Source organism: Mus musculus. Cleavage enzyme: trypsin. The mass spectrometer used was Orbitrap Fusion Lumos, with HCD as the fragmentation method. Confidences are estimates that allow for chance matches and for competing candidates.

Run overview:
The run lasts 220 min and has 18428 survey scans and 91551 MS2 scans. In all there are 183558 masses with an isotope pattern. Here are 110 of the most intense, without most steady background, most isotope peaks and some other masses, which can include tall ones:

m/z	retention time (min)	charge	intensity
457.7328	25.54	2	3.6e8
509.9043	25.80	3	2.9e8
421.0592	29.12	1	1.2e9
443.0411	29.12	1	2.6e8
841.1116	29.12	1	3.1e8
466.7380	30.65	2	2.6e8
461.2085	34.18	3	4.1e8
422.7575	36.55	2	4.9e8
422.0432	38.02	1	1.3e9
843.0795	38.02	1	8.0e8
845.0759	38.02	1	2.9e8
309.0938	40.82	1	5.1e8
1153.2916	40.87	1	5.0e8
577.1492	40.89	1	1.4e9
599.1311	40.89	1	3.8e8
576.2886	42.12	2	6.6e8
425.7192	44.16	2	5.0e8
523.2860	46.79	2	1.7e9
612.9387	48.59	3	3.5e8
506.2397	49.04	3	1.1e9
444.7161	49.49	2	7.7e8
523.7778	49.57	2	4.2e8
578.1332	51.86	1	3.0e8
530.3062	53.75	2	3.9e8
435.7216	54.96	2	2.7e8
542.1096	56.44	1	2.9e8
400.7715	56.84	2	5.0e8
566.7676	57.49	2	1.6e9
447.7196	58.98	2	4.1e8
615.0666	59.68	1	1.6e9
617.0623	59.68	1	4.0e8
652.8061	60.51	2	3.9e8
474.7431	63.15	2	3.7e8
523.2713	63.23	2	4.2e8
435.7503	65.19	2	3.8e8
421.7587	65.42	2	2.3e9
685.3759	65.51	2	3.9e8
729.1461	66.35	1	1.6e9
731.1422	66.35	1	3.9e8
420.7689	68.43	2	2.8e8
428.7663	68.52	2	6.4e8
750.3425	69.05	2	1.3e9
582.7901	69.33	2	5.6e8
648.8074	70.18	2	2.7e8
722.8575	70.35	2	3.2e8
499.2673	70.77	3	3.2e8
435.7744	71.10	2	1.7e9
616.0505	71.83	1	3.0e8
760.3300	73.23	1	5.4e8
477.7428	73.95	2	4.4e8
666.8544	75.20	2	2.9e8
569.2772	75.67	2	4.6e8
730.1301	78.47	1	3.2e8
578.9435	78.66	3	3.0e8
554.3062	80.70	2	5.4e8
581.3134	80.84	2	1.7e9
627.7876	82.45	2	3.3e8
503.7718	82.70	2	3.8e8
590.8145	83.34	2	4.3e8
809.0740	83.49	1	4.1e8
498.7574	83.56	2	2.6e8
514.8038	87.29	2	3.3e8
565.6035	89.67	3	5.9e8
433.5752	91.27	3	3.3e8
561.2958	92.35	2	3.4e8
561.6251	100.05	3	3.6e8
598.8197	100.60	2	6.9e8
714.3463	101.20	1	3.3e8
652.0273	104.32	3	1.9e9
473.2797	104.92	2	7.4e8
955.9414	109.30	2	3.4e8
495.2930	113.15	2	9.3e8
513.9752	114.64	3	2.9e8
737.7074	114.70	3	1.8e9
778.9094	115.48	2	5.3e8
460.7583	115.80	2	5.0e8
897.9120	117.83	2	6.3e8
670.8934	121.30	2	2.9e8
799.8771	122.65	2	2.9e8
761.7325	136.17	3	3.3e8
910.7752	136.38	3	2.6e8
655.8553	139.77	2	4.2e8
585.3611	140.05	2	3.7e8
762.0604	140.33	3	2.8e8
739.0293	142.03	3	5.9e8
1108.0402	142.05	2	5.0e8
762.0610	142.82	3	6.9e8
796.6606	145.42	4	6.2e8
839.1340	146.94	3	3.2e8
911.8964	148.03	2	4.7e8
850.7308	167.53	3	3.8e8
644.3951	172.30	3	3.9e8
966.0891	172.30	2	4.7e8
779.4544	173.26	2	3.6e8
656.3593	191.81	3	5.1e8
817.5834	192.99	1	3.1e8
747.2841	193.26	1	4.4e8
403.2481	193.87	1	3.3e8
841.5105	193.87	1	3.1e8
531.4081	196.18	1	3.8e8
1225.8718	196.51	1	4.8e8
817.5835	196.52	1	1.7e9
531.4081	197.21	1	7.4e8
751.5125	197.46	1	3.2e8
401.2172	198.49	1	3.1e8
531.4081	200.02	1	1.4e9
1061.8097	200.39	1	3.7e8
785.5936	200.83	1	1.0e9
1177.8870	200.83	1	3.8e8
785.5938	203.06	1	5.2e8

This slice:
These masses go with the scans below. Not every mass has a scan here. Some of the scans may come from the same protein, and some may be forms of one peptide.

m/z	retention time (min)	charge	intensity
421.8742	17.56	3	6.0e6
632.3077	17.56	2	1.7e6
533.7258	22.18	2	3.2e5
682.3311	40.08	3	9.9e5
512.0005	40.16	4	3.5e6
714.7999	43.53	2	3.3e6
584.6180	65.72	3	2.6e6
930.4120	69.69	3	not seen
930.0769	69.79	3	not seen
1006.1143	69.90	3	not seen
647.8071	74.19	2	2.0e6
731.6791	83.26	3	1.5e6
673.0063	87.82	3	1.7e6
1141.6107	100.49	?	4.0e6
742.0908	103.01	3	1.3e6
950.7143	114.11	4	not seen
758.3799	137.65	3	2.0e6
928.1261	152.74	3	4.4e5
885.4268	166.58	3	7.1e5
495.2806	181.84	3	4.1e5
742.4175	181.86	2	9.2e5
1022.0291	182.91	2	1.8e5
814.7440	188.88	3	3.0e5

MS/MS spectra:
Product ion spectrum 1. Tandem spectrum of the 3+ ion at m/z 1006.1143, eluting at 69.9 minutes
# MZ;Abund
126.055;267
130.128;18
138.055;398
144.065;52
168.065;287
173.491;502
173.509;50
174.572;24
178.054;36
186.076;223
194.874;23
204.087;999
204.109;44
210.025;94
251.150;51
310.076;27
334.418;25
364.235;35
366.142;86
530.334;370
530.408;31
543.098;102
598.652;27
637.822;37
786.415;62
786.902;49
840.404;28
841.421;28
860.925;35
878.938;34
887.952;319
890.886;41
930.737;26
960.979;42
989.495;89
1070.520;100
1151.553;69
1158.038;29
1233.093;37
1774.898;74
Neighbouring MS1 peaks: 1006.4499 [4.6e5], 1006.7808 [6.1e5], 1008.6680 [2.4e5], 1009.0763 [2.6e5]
Ions assigned: 1151.553 -> y(11), 251.150 -> b(2), 364.235 -> b(3), 138.055 -> oxonium HexNAc fragment, 144.065 -> oxonium HexNAc fragment, 168.065 -> oxonium HexNAc-2H2O, 186.076 -> oxonium HexNAc-H2O, 204.087 -> oxonium HexNAc, 366.142 -> oxonium HexHexNAc, 786.415 -> Y0²⁺, 887.952 -> Y1²⁺, 960.979 -> Y1+Fuc²⁺, 989.495 -> Y2²⁺, 1070.520 -> Y3²⁺, 1774.898 -> Y1
Proposed peptide: LHIGNYN(+1444.53)GTAGDALR (prob. 0.90)

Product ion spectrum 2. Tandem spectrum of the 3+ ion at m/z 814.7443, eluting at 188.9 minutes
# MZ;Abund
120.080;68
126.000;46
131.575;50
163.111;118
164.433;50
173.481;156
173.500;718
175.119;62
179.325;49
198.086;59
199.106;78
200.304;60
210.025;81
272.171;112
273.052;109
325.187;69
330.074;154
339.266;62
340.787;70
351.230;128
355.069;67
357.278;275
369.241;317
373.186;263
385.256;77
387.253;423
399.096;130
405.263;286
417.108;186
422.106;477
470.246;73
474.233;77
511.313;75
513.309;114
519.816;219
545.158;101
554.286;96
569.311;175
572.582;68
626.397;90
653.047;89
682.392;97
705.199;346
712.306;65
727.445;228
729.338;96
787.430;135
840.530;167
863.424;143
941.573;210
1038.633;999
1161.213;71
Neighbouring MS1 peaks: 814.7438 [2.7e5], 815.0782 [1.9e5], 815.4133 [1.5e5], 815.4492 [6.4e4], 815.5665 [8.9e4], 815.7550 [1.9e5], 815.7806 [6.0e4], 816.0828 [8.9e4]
Ions assigned: 175.119 -> y(1), 272.171 -> y(2), 385.256 -> y(3), 513.309 -> y(4), 626.397 -> y(5), 727.445 -> y(6), 840.530 -> y(7), 941.573 -> y(8), 1038.633 -> y(9), 519.816 -> y(9)²⁺, 273.052 -> b(2), 330.074 -> b(3), 417.108 -> b(4), 545.158 -> b(5), 705.199 -> b(6), 511.313 -> y(9)-NH3²⁺, 399.096 -> b(4)-H2O, 199.106 -> PT internal, 373.186 -> PFQ internal, 120.080 -> immonium F
Proposed peptide: C(+39.99)EGSQC(+57.02)PFQLTLPTLTIQLPR (prob. 0.75)

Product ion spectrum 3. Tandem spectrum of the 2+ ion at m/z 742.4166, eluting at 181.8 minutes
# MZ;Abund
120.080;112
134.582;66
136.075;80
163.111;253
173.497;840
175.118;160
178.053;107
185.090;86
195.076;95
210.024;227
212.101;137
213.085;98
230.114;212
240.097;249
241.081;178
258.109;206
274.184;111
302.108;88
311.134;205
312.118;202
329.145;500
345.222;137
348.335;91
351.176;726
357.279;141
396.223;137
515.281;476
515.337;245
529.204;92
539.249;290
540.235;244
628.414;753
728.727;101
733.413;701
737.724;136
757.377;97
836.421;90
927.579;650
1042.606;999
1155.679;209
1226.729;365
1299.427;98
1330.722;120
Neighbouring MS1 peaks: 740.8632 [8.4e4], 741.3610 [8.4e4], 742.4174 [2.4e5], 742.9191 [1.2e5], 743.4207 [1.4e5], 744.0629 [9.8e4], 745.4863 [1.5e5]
Ions assigned: 175.118 -> y(1), 274.184 -> y(2), 345.222 -> y(3), 515.337 -> y(5), 628.414 -> y(6), 927.579 -> y(8), 1042.606 -> y(9), 1155.679 -> y(10), 1226.729 -> y(11), 258.109 -> b(2), 329.145 -> b(3), 240.097 -> b(2)-H2O, 241.081 -> b(2)-NH3, 311.134 -> b(3)-H2O, 312.118 -> b(3)-NH3, 539.249 -> b(5)-H2O, 540.235 -> b(5)-NH3, 230.114 -> a(2), 733.413 -> p-H2O²⁺
Proposed peptide: QEAIDWLLGLAVR (prob. 0.99)

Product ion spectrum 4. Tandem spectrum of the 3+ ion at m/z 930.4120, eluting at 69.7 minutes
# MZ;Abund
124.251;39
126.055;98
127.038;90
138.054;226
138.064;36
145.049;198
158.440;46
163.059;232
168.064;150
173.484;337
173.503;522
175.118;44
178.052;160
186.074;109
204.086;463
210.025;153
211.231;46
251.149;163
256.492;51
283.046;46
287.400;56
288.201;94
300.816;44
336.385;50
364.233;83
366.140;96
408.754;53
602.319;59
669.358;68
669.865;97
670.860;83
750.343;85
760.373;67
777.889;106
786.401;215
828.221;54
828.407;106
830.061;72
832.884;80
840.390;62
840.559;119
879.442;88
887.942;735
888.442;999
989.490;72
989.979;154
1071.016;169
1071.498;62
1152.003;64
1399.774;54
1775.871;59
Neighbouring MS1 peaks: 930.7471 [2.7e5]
Ions assigned: 175.118 -> y(1), 288.201 -> y(2), 602.319 -> y(6), 251.149 -> b(2), 364.233 -> b(3), 138.054 -> oxonium HexNAc fragment, 168.064 -> oxonium HexNAc-2H2O, 186.074 -> oxonium HexNAc-H2O, 204.086 -> oxonium HexNAc, 366.140 -> oxonium HexHexNAc, 786.401 -> Y0²⁺, 887.942 -> Y1²⁺, 888.442 -> Y1²⁺ iso1
Proposed peptide: LHIGNYN(+1216.42)GTAGDALR via the M+1 peak (prob. 0.90)

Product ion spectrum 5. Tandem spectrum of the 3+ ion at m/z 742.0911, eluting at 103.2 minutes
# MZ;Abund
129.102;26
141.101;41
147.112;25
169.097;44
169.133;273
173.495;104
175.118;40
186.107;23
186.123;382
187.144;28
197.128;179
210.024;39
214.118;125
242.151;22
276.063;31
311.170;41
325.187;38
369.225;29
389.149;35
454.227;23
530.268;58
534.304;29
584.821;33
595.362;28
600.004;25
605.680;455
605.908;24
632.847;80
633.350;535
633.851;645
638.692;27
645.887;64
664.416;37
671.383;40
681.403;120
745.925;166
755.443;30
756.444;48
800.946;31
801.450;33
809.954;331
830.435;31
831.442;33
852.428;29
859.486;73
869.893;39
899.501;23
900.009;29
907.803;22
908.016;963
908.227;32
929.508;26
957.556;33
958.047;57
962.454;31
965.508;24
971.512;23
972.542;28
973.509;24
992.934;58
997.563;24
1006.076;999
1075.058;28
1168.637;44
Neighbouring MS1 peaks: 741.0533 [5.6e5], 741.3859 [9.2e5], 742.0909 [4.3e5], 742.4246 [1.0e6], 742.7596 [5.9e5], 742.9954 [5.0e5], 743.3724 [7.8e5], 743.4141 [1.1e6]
Ions assigned: 175.118 -> y(1), 369.225 -> y(3), 664.416 -> y(6), 595.362 -> y(10)²⁺, 645.887 -> y(11)²⁺, 681.403 -> y(12)²⁺, 745.925 -> y(13)²⁺, 809.954 -> y(14)²⁺, 859.486 -> y(15)²⁺, 908.016 -> y(16)²⁺, 957.556 -> y(17)²⁺, 1006.076 -> y(18)²⁺, 214.118 -> b(2), 311.170 -> b(3), 800.946 -> y(14)-H2O²⁺, 801.450 -> y(14)-NH3²⁺, 899.501 -> y(16)-NH3²⁺, 997.563 -> y(18)-NH3²⁺, 186.123 -> a(2), 169.133 -> VP-CO internal, 197.128 -> VP internal, 242.151 -> LQ internal, 325.187 -> PVQ internal, 454.227 -> PVQE internal, 900.009 -> y(16)-NH3²⁺ iso1
Proposed peptide: NVPVPVQEATLQQRPVVPPR (prob. 0.99)

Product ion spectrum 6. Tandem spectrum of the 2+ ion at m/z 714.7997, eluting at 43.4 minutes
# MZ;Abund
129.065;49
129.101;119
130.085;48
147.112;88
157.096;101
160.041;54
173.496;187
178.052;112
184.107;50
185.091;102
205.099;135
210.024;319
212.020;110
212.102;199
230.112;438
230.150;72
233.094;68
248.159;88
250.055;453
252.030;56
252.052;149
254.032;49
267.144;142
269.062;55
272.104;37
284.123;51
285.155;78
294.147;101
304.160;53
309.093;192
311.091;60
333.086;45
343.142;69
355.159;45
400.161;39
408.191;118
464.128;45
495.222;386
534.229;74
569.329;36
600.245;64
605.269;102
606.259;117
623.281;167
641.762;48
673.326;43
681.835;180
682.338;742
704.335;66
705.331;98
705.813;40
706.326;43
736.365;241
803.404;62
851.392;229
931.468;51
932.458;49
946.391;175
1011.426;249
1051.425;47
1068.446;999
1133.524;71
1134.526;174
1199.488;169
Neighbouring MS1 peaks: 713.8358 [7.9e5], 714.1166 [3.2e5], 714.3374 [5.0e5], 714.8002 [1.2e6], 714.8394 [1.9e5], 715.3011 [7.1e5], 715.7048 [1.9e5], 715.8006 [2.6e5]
Ions assigned: 147.112 -> y(1), 248.159 -> y(2), 408.191 -> y(3), 495.222 -> y(4), 623.281 -> y(5), 736.365 -> y(6), 851.392 -> y(7), 1011.426 -> y(8), 1068.446 -> y(9), 1199.488 -> y(10), 600.245 -> y(10)²⁺, 129.065 -> b(2), 230.112 -> b(3), 129.101 -> y(1)-H2O, 130.085 -> y(1)-NH3, 230.150 -> y(2)-H2O, 605.269 -> y(5)-H2O, 606.259 -> y(5)-NH3, 1051.425 -> y(9)-NH3, 641.762 -> y(11)-H2O²⁺, 212.102 -> b(3)-H2O, 343.142 -> b(4)-H2O, 400.161 -> b(5)-H2O, 205.099 -> TM-CO internal, 233.094 -> TM internal, 333.086 -> GC(+57.02)D internal, 464.128 -> MGC(+57.02)D internal
Proposed peptide: GATMGC(+57.02)DLQSC(+57.02)TK (prob. 0.99)
Probable co-eluting peptide: RFDDAVVQSDM(+15.99)K/2 at m/z 713.84, with 294.147 -> y(2), 534.229 -> b(4), 704.335 -> b(6), 803.404 -> b(7), 931.468 -> b(8), 1133.524 -> b(10)

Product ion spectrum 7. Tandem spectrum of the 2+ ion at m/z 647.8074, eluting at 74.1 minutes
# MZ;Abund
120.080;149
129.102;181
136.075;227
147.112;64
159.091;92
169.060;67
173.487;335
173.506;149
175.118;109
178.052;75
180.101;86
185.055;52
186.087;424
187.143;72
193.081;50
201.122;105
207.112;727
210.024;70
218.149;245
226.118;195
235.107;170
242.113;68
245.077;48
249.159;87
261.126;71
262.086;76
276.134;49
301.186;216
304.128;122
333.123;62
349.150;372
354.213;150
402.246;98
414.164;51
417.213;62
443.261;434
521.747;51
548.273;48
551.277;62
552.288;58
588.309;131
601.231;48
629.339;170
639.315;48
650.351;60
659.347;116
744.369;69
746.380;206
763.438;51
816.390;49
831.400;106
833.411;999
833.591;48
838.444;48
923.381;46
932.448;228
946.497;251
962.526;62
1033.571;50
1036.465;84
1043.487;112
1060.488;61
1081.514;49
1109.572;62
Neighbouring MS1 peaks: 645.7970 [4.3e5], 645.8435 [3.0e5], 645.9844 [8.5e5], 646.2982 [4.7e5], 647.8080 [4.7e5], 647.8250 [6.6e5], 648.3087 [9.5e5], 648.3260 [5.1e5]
Ions assigned: 218.149 -> y(2), 443.261 -> y(4), 629.339 -> y(5), 744.369 -> y(6), 831.400 -> y(7), 932.448 -> y(8), 235.107 -> b(2), 201.122 -> y(2)-NH3, 1043.487 -> y(9)-NH3, 521.747 -> y(9)-H2O²⁺, 207.112 -> a(2), 354.213 -> PQK internal, 120.080 -> immonium F, 159.091 -> immonium W
Proposed peptide: SFQTSDWPQKA (prob. 0.99)
Probable co-eluting peptide: ANYISSAADNIR/2 at m/z 647.82, with 175.118 -> y(1), 186.087 -> b(2), 349.150 -> b(3), 402.246 -> y(3), 588.309 -> y(5), 659.347 -> y(6), 746.380 -> y(7), 833.411 -> y(8), 946.497 -> y(9)

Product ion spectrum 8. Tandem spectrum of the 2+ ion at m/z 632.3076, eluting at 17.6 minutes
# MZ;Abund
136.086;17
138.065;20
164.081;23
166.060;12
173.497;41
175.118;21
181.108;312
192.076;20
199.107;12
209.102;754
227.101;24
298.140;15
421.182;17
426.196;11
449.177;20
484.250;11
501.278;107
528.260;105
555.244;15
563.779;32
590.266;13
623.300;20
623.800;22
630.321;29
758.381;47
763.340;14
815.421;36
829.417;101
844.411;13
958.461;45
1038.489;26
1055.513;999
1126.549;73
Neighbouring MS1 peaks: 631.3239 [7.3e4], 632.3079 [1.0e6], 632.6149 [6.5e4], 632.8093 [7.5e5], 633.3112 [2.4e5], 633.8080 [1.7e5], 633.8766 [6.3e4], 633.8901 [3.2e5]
Ions assigned: 175.118 -> y(1), 501.278 -> y(4), 630.321 -> y(5), 758.381 -> y(6), 829.417 -> y(7), 958.461 -> y(8), 1055.513 -> y(9), 528.260 -> y(9)²⁺, 1126.549 -> y(10), 563.779 -> y(10)²⁺, 209.102 -> b(2), 763.340 -> b(7), 484.250 -> y(4)-NH3, 1038.489 -> y(9)-NH3, 181.108 -> a(2), 623.300 -> p-H2O²⁺, 623.800 -> p-NH3²⁺, 199.107 -> PT internal, 227.101 -> PE internal, 298.140 -> APE internal, 426.196 -> PEAQ internal, 555.244 -> PEAQE internal
Proposed peptide: HAPEAQEPTQR (prob. 0.99)

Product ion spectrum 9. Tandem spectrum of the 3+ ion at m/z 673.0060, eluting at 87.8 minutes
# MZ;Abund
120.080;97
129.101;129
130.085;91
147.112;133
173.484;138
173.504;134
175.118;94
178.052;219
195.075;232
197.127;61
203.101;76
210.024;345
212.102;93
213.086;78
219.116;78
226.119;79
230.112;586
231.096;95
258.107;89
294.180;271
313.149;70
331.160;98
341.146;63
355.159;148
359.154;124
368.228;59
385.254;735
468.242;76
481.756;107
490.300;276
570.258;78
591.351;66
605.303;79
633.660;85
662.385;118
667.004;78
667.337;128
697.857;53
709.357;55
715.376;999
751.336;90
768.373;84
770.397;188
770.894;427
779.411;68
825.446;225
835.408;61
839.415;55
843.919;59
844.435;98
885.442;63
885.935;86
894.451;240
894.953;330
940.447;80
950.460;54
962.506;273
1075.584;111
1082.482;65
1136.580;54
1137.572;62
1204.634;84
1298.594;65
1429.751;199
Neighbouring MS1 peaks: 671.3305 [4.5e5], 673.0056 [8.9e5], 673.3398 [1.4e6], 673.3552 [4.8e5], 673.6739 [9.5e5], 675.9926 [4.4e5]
Ions assigned: 147.112 -> y(1), 294.180 -> y(2), 197.127 -> y(3)²⁺, 490.300 -> y(4), 591.351 -> y(5), 662.385 -> y(6), 825.446 -> y(7), 962.506 -> y(8), 481.756 -> y(8)²⁺, 1075.584 -> y(9), 1204.634 -> y(10), 1429.751 -> y(12), 715.376 -> y(12)²⁺, 779.411 -> y(13)²⁺, 843.919 -> y(14)²⁺, 894.451 -> y(15)²⁺, 230.112 -> b(2), 331.160 -> b(3), 129.101 -> y(1)-H2O, 130.085 -> y(1)-NH3, 770.397 -> y(13)-H2O²⁺, 770.894 -> y(13)-NH3²⁺, 835.408 -> y(14)-NH3²⁺, 885.442 -> y(15)-H2O²⁺, 885.935 -> y(15)-NH3²⁺, 212.102 -> b(2)-H2O, 213.086 -> b(2)-NH3, 313.149 -> b(3)-H2O, 570.258 -> b(5)-H2O, 667.004 -> p-H2O³⁺, 667.337 -> p-NH3³⁺, 203.101 -> TE-CO internal, 226.119 -> QP internal, 231.096 -> TE internal, 258.107 -> EQ internal, 341.146 -> QTE-H2O internal, 355.159 -> EQP internal, 359.154 -> QTE internal, 468.242 -> PQEI internal, 605.303 -> PQEIH internal, 120.080 -> immonium F, 894.953 -> y(15)²⁺ iso1
Proposed peptide: TQTEQPQEIHYATPVFK (prob. 0.99)

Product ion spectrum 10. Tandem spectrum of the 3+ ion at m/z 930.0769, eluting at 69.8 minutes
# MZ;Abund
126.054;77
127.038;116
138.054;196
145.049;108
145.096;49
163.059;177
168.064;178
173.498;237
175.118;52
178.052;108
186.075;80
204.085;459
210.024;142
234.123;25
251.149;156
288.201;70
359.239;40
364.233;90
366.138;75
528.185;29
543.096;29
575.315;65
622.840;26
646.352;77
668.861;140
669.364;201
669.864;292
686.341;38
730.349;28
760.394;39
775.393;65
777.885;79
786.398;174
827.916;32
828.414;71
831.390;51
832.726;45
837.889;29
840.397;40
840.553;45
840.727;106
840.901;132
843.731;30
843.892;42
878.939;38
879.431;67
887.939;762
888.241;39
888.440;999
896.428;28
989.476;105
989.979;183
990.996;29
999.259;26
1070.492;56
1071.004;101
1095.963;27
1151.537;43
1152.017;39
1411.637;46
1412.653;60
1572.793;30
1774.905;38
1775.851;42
Ions assigned: 175.118 -> y(1), 288.201 -> y(2), 359.239 -> y(3), 760.394 -> y(8), 1151.537 -> y(11), 251.149 -> b(2), 364.233 -> b(3), 686.341 -> y(7)-NH3, 138.054 -> oxonium HexNAc fragment, 168.064 -> oxonium HexNAc-2H2O, 186.075 -> oxonium HexNAc-H2O, 204.085 -> oxonium HexNAc, 366.138 -> oxonium HexHexNAc, 528.185 -> oxonium Hex2HexNAc, 786.398 -> Y0²⁺, 887.939 -> Y1²⁺, 989.476 -> Y2²⁺, 1070.492 -> Y3²⁺, 888.440 -> Y1²⁺ iso1, 989.979 -> Y2²⁺ iso1
Proposed peptide: LHIGNYN(+1216.42)GTAGDALR (prob. 0.90)

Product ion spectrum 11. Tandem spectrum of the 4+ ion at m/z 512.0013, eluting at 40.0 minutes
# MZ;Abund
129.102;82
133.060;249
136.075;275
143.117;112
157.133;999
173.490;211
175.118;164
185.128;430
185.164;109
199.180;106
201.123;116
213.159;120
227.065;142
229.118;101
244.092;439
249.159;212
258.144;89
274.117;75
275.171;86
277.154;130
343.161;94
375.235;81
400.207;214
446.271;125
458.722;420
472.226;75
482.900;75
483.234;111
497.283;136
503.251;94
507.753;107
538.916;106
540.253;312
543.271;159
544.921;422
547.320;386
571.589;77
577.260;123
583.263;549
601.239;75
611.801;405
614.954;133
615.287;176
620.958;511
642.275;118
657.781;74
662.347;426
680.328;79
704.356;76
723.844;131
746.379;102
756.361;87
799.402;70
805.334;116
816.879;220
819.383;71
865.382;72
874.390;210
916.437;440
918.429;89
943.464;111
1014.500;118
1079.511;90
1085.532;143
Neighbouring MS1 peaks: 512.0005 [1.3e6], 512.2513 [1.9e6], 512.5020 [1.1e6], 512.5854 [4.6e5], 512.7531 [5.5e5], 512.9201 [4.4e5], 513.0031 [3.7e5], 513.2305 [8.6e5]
Ions assigned: 175.118 -> y(1), 375.235 -> y(3), 446.271 -> y(4), 547.320 -> y(5), 662.347 -> y(6), 799.402 -> y(7), 400.207 -> y(7)²⁺, 943.464 -> y(9), 1014.500 -> y(10), 507.753 -> y(10)²⁺, 1085.532 -> y(11), 543.271 -> y(11)²⁺, 611.801 -> y(12)²⁺, 680.328 -> y(13)²⁺, 723.844 -> y(14)²⁺, 482.900 -> y(14)³⁺, 816.879 -> y(16)²⁺, 544.921 -> y(16)³⁺, 874.390 -> y(17)²⁺, 583.263 -> y(17)³⁺, 620.958 -> y(18)³⁺, 185.128 -> b(2), 865.382 -> y(17)-H2O²⁺, 157.133 -> a(2), 201.123 -> LS internal, 229.118 -> LD internal, 483.234 -> y(14)³⁺ iso1
Proposed peptide: ALLDGESHHAAGSHDTALSR (prob. 0.99)

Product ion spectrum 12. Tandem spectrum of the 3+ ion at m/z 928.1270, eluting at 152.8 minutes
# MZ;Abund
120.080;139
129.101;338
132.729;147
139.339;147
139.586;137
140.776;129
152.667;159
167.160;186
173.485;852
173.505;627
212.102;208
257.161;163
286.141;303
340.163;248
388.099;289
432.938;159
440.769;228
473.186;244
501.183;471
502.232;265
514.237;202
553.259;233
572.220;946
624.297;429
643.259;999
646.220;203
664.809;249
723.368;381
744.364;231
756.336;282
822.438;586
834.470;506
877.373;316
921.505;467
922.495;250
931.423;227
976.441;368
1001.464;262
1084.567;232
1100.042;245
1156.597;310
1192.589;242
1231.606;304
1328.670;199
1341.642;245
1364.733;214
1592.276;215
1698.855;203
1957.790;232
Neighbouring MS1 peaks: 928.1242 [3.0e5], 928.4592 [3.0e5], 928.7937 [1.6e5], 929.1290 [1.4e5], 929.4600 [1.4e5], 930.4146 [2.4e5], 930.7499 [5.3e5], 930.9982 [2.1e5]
Ions assigned: 553.259 -> y(4), 624.297 -> y(5), 723.368 -> y(6), 822.438 -> y(7), 921.505 -> y(8), 1084.567 -> y(9), 1341.642 -> y(11), 502.232 -> b(5), 1001.464 -> b(10), 664.809 -> b(13)²⁺, 931.423 -> b(17)²⁺, 129.101 -> y(1)-H2O, 257.161 -> y(2)-H2O, 286.141 -> PTS internal
Proposed peptide: KSGNDPTSVDPMVLEQYVVVADYQK (prob. 0.90)

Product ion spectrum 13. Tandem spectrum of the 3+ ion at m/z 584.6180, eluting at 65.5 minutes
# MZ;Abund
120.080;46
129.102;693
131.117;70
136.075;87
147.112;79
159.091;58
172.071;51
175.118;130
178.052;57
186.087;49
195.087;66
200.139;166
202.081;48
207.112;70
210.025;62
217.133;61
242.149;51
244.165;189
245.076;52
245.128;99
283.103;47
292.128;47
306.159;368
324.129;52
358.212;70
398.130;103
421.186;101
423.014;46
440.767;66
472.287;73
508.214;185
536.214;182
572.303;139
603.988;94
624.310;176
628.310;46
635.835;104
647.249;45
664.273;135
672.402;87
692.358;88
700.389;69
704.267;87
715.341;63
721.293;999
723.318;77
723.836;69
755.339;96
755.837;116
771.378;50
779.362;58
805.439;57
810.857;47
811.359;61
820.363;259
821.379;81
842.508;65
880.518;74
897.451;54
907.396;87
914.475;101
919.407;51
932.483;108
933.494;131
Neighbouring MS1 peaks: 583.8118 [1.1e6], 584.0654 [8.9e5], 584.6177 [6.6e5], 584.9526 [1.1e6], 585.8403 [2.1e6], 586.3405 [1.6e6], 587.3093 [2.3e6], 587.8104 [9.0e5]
Ions assigned: 175.118 -> y(1), 306.159 -> y(2), 421.186 -> y(3), 536.214 -> y(4), 664.273 -> y(5), 721.293 -> y(6), 820.363 -> y(7), 907.396 -> y(8), 200.139 -> b(2), 932.483 -> b(9), 723.836 -> b(14)²⁺, 647.249 -> y(5)-NH3, 324.129 -> y(5)-NH3²⁺, 704.267 -> y(6)-NH3, 914.475 -> b(9)-H2O, 715.341 -> b(14)-NH3²⁺, 186.087 -> GQ internal, 202.081 -> SN internal, 217.133 -> PF-CO internal, 245.128 -> PF internal, 358.212 -> PFL internal, 120.080 -> immonium F
Proposed peptide: AKPFLSNSSVGQDDMR (prob. 0.99)

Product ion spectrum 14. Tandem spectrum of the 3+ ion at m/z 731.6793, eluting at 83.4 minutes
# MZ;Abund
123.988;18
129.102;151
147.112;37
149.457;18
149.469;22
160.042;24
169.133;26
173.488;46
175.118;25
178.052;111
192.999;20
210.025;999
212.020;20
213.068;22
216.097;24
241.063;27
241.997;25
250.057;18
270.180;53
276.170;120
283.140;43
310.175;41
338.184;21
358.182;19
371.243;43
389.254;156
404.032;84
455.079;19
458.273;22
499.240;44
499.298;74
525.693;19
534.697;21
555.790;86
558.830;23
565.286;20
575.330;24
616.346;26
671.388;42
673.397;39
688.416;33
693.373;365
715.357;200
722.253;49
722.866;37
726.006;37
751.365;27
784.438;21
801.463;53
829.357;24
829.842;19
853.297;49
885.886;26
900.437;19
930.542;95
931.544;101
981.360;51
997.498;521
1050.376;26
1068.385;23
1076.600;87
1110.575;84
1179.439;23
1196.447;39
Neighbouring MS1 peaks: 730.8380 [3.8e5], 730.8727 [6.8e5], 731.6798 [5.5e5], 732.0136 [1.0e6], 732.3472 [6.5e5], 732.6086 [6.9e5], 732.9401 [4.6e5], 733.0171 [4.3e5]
Ions assigned: 147.112 -> y(1), 310.175 -> y(2), 673.397 -> y(5), 801.463 -> y(6), 499.298 -> y(8)²⁺, 241.063 -> b(2), 722.253 -> b(6), 853.297 -> b(7), 981.360 -> b(8), 1068.385 -> b(9), 534.697 -> b(9)²⁺, 1196.447 -> b(10), 829.357 -> b(14)²⁺, 885.886 -> b(15)²⁺, 129.102 -> y(1)-H2O, 784.438 -> y(6)-NH3, 1050.376 -> b(9)-H2O, 525.693 -> b(9)-H2O²⁺, 213.068 -> a(2), 726.006 -> p-NH3³⁺
Proposed peptide: C(+39.99)PSQEHMQSQPVQHLIYK (prob. 0.40)

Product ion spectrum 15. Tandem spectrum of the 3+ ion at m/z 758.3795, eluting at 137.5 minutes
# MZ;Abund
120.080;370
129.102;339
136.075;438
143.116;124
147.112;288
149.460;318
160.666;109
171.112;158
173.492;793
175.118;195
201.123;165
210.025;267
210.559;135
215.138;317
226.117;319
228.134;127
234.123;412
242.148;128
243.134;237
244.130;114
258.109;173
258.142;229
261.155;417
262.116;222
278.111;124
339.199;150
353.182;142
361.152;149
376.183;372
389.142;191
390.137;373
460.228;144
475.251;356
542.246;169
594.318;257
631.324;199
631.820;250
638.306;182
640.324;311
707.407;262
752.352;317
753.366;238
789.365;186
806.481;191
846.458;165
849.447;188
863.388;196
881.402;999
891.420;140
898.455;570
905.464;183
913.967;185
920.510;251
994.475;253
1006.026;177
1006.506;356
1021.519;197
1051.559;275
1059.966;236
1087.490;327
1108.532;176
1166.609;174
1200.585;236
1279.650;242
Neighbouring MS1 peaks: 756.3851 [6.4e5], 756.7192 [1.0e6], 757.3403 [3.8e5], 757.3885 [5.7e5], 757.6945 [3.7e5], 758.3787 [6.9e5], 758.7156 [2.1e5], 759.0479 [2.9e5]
Ions assigned: 147.112 -> y(1), 261.155 -> y(2), 376.183 -> y(3), 475.251 -> y(4), 638.306 -> y(5), 752.352 -> y(6), 881.402 -> y(7), 994.475 -> y(8), 1108.532 -> y(9), 243.134 -> b(2), 594.318 -> b(5), 707.407 -> b(6), 806.481 -> b(7), 920.510 -> b(8), 1051.559 -> b(9), 1279.650 -> b(11), 640.324 -> b(11)²⁺, 129.102 -> y(1)-H2O, 244.130 -> y(2)-NH3, 863.388 -> y(7)-H2O, 631.324 -> b(11)-H2O²⁺, 631.820 -> b(11)-NH3²⁺, 891.420 -> b(15)-NH3²⁺, 215.138 -> a(2), 228.134 -> NI internal, 278.111 -> NY internal, 136.075 -> immonium Y
Proposed peptide: LETLHLVNMNNIENYVDNK (prob. 0.99)

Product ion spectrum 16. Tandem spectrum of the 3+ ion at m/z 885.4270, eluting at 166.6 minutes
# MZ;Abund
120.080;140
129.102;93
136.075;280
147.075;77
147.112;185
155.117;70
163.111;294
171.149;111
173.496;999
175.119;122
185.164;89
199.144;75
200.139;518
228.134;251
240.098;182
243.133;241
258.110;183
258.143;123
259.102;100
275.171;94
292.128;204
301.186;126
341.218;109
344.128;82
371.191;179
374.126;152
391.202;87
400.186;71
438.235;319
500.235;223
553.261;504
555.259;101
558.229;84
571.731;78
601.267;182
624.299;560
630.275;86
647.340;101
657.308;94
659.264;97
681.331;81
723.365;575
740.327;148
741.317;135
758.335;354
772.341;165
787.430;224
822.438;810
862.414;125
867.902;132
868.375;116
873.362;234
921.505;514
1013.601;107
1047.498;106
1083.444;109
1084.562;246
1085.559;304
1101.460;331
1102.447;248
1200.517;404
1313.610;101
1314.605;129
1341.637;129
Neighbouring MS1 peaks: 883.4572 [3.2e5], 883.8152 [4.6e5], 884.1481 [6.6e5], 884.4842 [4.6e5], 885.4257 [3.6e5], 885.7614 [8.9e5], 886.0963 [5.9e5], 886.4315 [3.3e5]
Compared with scan 12, this peptide measures about 128.10 Da lighter. Shared peaks include that scan's y(4), y(5), y(6), y(7), y(8) and y(9). Shifted by that mass: scan 12's b(5) to 374.126 (b(4) here), b(10) to 873.362 (b(9) here).
Ions assigned: 147.112 -> y(1), 275.171 -> y(2), 438.235 -> y(3), 553.261 -> y(4), 624.299 -> y(5), 723.365 -> y(6), 822.438 -> y(7), 921.505 -> y(8), 1084.562 -> y(9), 259.102 -> b(3), 374.126 -> b(4), 659.264 -> b(7), 758.335 -> b(8), 873.362 -> b(9), 1101.460 -> b(11), 1200.517 -> b(12), 1313.610 -> b(13), 129.102 -> y(1)-H2O, 258.143 -> y(2)-NH3, 740.327 -> b(8)-H2O, 741.317 -> b(8)-NH3, 1083.444 -> b(11)-H2O, 171.149 -> VV-CO internal, 199.144 -> VV internal, 240.098 -> EQ-H2O internal, 243.133 -> LE internal, 258.110 -> EQ internal, 292.128 -> QY internal, 344.128 -> DPM internal, 371.191 -> LEQ internal, 500.235 -> PTSVD internal, 136.075 -> immonium Y, 1085.559 -> y(9) iso1, 1314.605 -> b(13) iso1
Proposed peptide: SGNDPTSVDPMVLEQYVVVADYQK (prob. 0.99)

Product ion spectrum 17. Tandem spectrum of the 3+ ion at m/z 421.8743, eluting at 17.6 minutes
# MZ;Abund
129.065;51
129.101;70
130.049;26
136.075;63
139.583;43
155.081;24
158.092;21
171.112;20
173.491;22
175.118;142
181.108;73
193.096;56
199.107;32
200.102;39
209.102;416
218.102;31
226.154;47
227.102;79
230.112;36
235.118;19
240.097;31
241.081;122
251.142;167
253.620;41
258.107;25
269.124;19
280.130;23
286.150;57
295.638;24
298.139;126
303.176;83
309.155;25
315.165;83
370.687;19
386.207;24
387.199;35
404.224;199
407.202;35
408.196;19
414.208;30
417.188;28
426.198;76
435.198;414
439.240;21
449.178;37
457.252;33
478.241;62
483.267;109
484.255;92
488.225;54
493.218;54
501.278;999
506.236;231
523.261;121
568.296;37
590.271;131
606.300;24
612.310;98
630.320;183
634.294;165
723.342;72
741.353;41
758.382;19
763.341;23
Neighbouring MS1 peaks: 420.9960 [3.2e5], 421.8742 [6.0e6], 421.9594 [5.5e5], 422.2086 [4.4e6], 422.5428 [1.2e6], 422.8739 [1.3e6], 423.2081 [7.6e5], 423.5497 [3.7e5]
The same neutral mass as scan 8, at another charge and at about the same time. Shared peaks include that scan's b(2), b(7), y(1), y(4), y(5) and y(6).
Ions assigned: 175.118 -> y(1), 303.176 -> y(2), 404.224 -> y(3), 501.278 -> y(4), 251.142 -> y(4)²⁺, 630.320 -> y(5), 758.382 -> y(6), 209.102 -> b(2), 435.198 -> b(4), 218.102 -> b(4)²⁺, 506.236 -> b(5), 253.620 -> b(5)²⁺, 634.294 -> b(6), 763.341 -> b(7), 158.092 -> y(1)-NH3, 286.150 -> y(2)-NH3, 387.199 -> y(3)-NH3, 483.267 -> y(4)-H2O, 484.255 -> y(4)-NH3, 612.310 -> y(5)-H2O, 741.353 -> y(6)-NH3, 370.687 -> y(6)-H2O²⁺, 417.188 -> b(4)-H2O, 488.225 -> b(5)-H2O, 181.108 -> a(2), 407.202 -> a(4), 478.241 -> a(5), 606.300 -> a(6), 171.112 -> PT-CO internal, 199.107 -> PT internal, 200.102 -> AQ internal, 227.102 -> PE internal, 230.112 -> TQ internal, 240.097 -> QE-H2O internal, 258.107 -> QE internal, 280.130 -> APE-H2O internal, 298.139 -> APE internal, 426.198 -> PEAQ internal
Proposed peptide: HAPEAQEPTQR (prob. 0.99)

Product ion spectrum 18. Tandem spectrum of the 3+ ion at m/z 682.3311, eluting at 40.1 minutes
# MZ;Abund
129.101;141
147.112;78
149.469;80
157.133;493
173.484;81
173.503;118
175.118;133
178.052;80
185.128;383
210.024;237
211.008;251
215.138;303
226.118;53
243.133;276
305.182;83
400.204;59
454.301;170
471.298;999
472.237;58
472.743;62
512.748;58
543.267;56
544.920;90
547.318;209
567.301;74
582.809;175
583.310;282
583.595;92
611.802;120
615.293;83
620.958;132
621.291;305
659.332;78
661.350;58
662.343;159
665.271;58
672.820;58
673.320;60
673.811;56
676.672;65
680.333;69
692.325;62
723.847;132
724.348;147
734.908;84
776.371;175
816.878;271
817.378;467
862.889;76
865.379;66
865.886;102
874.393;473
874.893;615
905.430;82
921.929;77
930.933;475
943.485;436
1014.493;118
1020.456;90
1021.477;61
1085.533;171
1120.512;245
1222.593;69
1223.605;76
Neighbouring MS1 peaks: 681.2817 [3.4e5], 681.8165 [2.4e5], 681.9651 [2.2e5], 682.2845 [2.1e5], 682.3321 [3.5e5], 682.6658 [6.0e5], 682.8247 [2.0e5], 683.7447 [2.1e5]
The same neutral mass as scan 11, in a different charge state and at about the same time. The peaks in common include scan 11's y(11), y(11)²⁺, y(12)²⁺, y(13)²⁺, y(14)²⁺, y(16)²⁺, y(17)²⁺ and y(18)³⁺.
Ions assigned: 175.118 -> y(1), 547.318 -> y(5), 662.343 -> y(6), 400.204 -> y(7)²⁺, 472.237 -> y(9)²⁺, 1014.493 -> y(10), 1085.533 -> y(11), 543.267 -> y(11)²⁺, 1222.593 -> y(12), 611.802 -> y(12)²⁺, 680.333 -> y(13)²⁺, 723.847 -> y(14)²⁺, 816.878 -> y(16)²⁺, 874.393 -> y(17)²⁺, 930.933 -> y(18)²⁺, 620.958 -> y(18)³⁺, 185.128 -> b(2), 692.325 -> b(14)²⁺, 865.379 -> y(17)-H2O²⁺, 865.886 -> y(17)-NH3²⁺, 921.929 -> y(18)-H2O²⁺, 157.133 -> a(2), 472.743 -> y(9)²⁺ iso1, 724.348 -> y(14)²⁺ iso1, 817.378 -> y(16)²⁺ iso1, 874.893 -> y(17)²⁺ iso1, 1223.605 -> y(12) iso1
Proposed peptide: ALLDGESHHAAGSHDTALSR (prob. 0.99)

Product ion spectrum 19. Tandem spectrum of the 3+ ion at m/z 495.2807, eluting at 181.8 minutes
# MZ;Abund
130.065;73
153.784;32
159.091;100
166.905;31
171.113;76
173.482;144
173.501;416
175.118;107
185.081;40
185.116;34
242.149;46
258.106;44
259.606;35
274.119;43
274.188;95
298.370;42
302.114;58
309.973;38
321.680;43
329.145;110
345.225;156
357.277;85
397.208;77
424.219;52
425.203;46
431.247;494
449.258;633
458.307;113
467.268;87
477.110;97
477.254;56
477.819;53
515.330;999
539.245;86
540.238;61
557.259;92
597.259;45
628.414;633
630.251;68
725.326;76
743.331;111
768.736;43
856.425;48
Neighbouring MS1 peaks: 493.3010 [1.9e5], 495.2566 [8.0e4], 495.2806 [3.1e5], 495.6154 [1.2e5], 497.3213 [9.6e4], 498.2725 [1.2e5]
The same neutral mass as scan 3, at another charge and at about the same time. The peaks in common include scan 3's b(2), b(3), y(1), y(2), y(3), y(5) and y(6).
Ions assigned: 175.118 -> y(1), 274.188 -> y(2), 345.225 -> y(3), 458.307 -> y(4), 515.330 -> y(5), 628.414 -> y(6), 258.106 -> b(2), 329.145 -> b(3), 557.259 -> b(5), 743.331 -> b(6), 856.425 -> b(7), 424.219 -> b(4)-H2O, 425.203 -> b(4)-NH3, 539.245 -> b(5)-H2O, 540.238 -> b(5)-NH3, 725.326 -> b(6)-H2O, 171.113 -> LG internal, 242.149 -> GLA internal, 274.119 -> DW-CO internal, 302.114 -> DW internal, 159.091 -> immonium W
Proposed peptide: QEAIDWLLGLAVR (prob. 0.99)

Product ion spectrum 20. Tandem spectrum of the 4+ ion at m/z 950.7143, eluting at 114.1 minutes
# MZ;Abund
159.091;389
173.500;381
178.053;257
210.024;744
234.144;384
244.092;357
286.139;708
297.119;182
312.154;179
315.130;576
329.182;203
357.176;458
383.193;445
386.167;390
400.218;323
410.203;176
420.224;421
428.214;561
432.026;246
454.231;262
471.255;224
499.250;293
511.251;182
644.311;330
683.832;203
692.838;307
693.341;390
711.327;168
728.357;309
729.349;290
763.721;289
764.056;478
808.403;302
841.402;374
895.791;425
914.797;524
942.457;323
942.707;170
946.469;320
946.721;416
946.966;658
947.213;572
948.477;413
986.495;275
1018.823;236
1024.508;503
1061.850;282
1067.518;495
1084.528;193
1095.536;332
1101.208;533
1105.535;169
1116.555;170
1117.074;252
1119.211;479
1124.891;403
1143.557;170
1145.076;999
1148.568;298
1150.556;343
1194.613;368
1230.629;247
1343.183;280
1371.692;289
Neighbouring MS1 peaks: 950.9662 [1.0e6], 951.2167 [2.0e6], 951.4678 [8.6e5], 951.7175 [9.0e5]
Ions assigned: 234.144 -> y(2), 420.224 -> y(3), 808.403 -> y(7), 1150.556 -> y(11), 644.311 -> y(12)²⁺, 692.838 -> y(13)²⁺, 728.357 -> y(14)²⁺, 841.402 -> y(16)²⁺, 946.469 -> y(18)²⁺, 1024.508 -> y(19)²⁺, 1116.555 -> y(21)²⁺, 1145.076 -> y(22)²⁺, 763.721 -> y(22)³⁺, 1194.613 -> y(23)²⁺, 1343.183 -> y(26)²⁺, 895.791 -> y(26)³⁺, 1371.692 -> y(27)²⁺, 914.797 -> y(27)³⁺, 948.477 -> y(28)³⁺, 986.495 -> y(29)³⁺, 1067.518 -> y(31)³⁺, 1101.208 -> y(32)³⁺, 1124.891 -> y(33)³⁺, 1148.568 -> y(34)³⁺, 286.139 -> b(3), 357.176 -> b(4), 428.214 -> b(5), 499.250 -> b(6), 729.349 -> b(8), 683.832 -> y(13)-H2O²⁺, 410.203 -> b(5)-H2O, 711.327 -> b(8)-H2O, 329.182 -> a(4), 400.218 -> a(5), 471.255 -> a(6), 244.092 -> EN internal, 315.130 -> GDAA internal, 454.231 -> PEAVG internal, 159.091 -> immonium W, 693.341 -> y(13)²⁺ iso1, 764.056 -> y(22)³⁺ iso1, 946.966 -> y(18)²⁺ iso1
Proposed peptide: LGDAAATENNTGPEAVGPSRPLPEAPHGAVDSGMLWSK (prob. 0.99)

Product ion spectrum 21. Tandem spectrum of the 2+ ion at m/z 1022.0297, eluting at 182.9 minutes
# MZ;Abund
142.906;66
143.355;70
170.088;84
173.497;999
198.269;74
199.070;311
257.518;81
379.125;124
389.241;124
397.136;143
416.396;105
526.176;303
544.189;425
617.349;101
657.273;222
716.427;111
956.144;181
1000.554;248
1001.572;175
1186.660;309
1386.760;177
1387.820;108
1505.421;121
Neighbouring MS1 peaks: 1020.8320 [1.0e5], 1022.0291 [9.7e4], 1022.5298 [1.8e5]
Ions assigned: 389.241 -> y(3), 617.349 -> y(5), 716.427 -> y(6), 1000.554 -> y(9), 1186.660 -> y(11), 1386.760 -> y(13), 544.189 -> b(5), 657.273 -> b(6), 397.136 -> b(4)-H2O, 526.176 -> b(5)-H2O
Proposed peptide: (-17.03)-QESSEISLSVGQVVDIIEK (prob. 0.90)

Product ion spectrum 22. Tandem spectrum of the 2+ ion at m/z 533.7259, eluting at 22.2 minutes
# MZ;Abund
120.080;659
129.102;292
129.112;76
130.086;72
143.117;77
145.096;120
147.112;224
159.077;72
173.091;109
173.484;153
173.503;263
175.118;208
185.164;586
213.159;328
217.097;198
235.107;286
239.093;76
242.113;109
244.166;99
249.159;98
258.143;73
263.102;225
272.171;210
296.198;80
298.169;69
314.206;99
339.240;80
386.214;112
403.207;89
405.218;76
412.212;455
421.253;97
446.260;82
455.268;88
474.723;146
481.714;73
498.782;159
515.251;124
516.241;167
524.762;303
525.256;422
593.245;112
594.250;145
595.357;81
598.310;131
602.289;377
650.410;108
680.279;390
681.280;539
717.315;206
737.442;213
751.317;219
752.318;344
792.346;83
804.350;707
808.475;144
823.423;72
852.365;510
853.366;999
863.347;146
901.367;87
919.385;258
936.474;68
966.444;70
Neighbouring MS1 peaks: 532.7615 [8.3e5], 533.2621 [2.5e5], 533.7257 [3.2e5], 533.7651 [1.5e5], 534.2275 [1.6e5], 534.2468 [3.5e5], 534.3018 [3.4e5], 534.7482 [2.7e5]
Ions assigned: 175.118 -> y(1), 272.171 -> y(2), 386.214 -> y(3), 515.251 -> y(4), 602.289 -> y(5), 717.315 -> y(6), 804.350 -> y(7), 919.385 -> y(8), 263.102 -> b(2), 901.367 -> y(8)-H2O, 235.107 -> a(2), 120.080 -> immonium F, 129.112 -> immonium R
Proposed peptide: FDSDSENPR (prob. 0.99)
Probable co-eluting peptide: VLTASGNSC(+57.02)R/2 at m/z 532.76, with 213.159 -> b(2), 314.206 -> b(3), 593.245 -> y(5), 680.279 -> y(6), 751.317 -> y(7), 852.365 -> y(8)

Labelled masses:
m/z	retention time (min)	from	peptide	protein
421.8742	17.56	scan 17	HAPEAQEPTQR	Phf11b
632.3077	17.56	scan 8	HAPEAQEPTQR	Phf11b
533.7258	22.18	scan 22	FDSDSENPR	a variant or close relative of H2-T23
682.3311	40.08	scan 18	ALLDGESHHAAGSHDTALSR	Sh3pxd2b
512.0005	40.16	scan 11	ALLDGESHHAAGSHDTALSR	Sh3pxd2b
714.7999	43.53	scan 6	GATMGC(+57.02)DLQSC(+57.02)TK	Phf11b
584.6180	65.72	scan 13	AKPFLSNSSVGQDDMR	Sh3pxd2b
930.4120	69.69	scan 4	LHIGNYN(+1216.42)GTAGDALR via the M+1 peak	Fgl2
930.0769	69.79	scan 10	LHIGNYN(+1216.42)GTAGDALR	Fgl2
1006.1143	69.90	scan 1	LHIGNYN(+1444.53)GTAGDALR	Fgl2
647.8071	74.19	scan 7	SFQTSDWPQKA	H2-T23
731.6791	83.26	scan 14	C(+39.99)PSQEHMQSQPVQHLIYK (only a guess)	Fgl2, if the peptide is right
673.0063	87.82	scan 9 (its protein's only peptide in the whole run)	TQTEQPQEIHYATPVFK	Milr1 (rests on one peptide)
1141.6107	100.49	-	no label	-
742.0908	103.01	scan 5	NVPVPVQEATLQQRPVVPPR	Sh3pxd2b
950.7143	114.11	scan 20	LGDAAATENNTGPEAVGPSRPLPEAPHGAVDSGMLWSK	Sh3pxd2b
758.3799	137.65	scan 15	LETLHLVNMNNIENYVDNK	Fgl2
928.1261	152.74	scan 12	KSGNDPTSVDPMVLEQYVVVADYQK	Sh3pxd2b
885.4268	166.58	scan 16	SGNDPTSVDPMVLEQYVVVADYQK	Sh3pxd2b
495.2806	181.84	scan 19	QEAIDWLLGLAVR	RTRAF
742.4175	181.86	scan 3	QEAIDWLLGLAVR	RTRAF
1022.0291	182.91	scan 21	(-17.03)-QESSEISLSVGQVVDIIEK	Sh3pxd2b
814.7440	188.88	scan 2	C(+39.99)EGSQC(+57.02)PFQLTLPTLTIQLPR (uncertain)	Fgl2, if the peptide is right

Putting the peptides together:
- Scans 1, 4, 10 and 15: 2 peptides of Fibroleukin (Fgl2, P12804). These scans cover residues 151-169 and 323-337 of its 432 residues. Scans 2 and 14 may belong here too.
- Scans 5, 11, 12, 13, 16, 18, 20 and 21: 7 peptides of SH3 and PX domain-containing protein 2B (Sh3pxd2b, A2AAY5). These scans cover residues 141-184, 449-486, 676-695, 739-758 and 803-818 of its 908 residues.
- Scans 6, 8 and 17: 2 peptides of PHD finger protein 11-like (Phf11b, B4XVQ1). These scans cover residues 100-112 and 142-152 of its 276 residues.
- Scans 7 and 22: 2 peptides of H-2 class I histocompatibility antigen, D-37 alpha chain (H2-T23, P06339) or of its close relatives.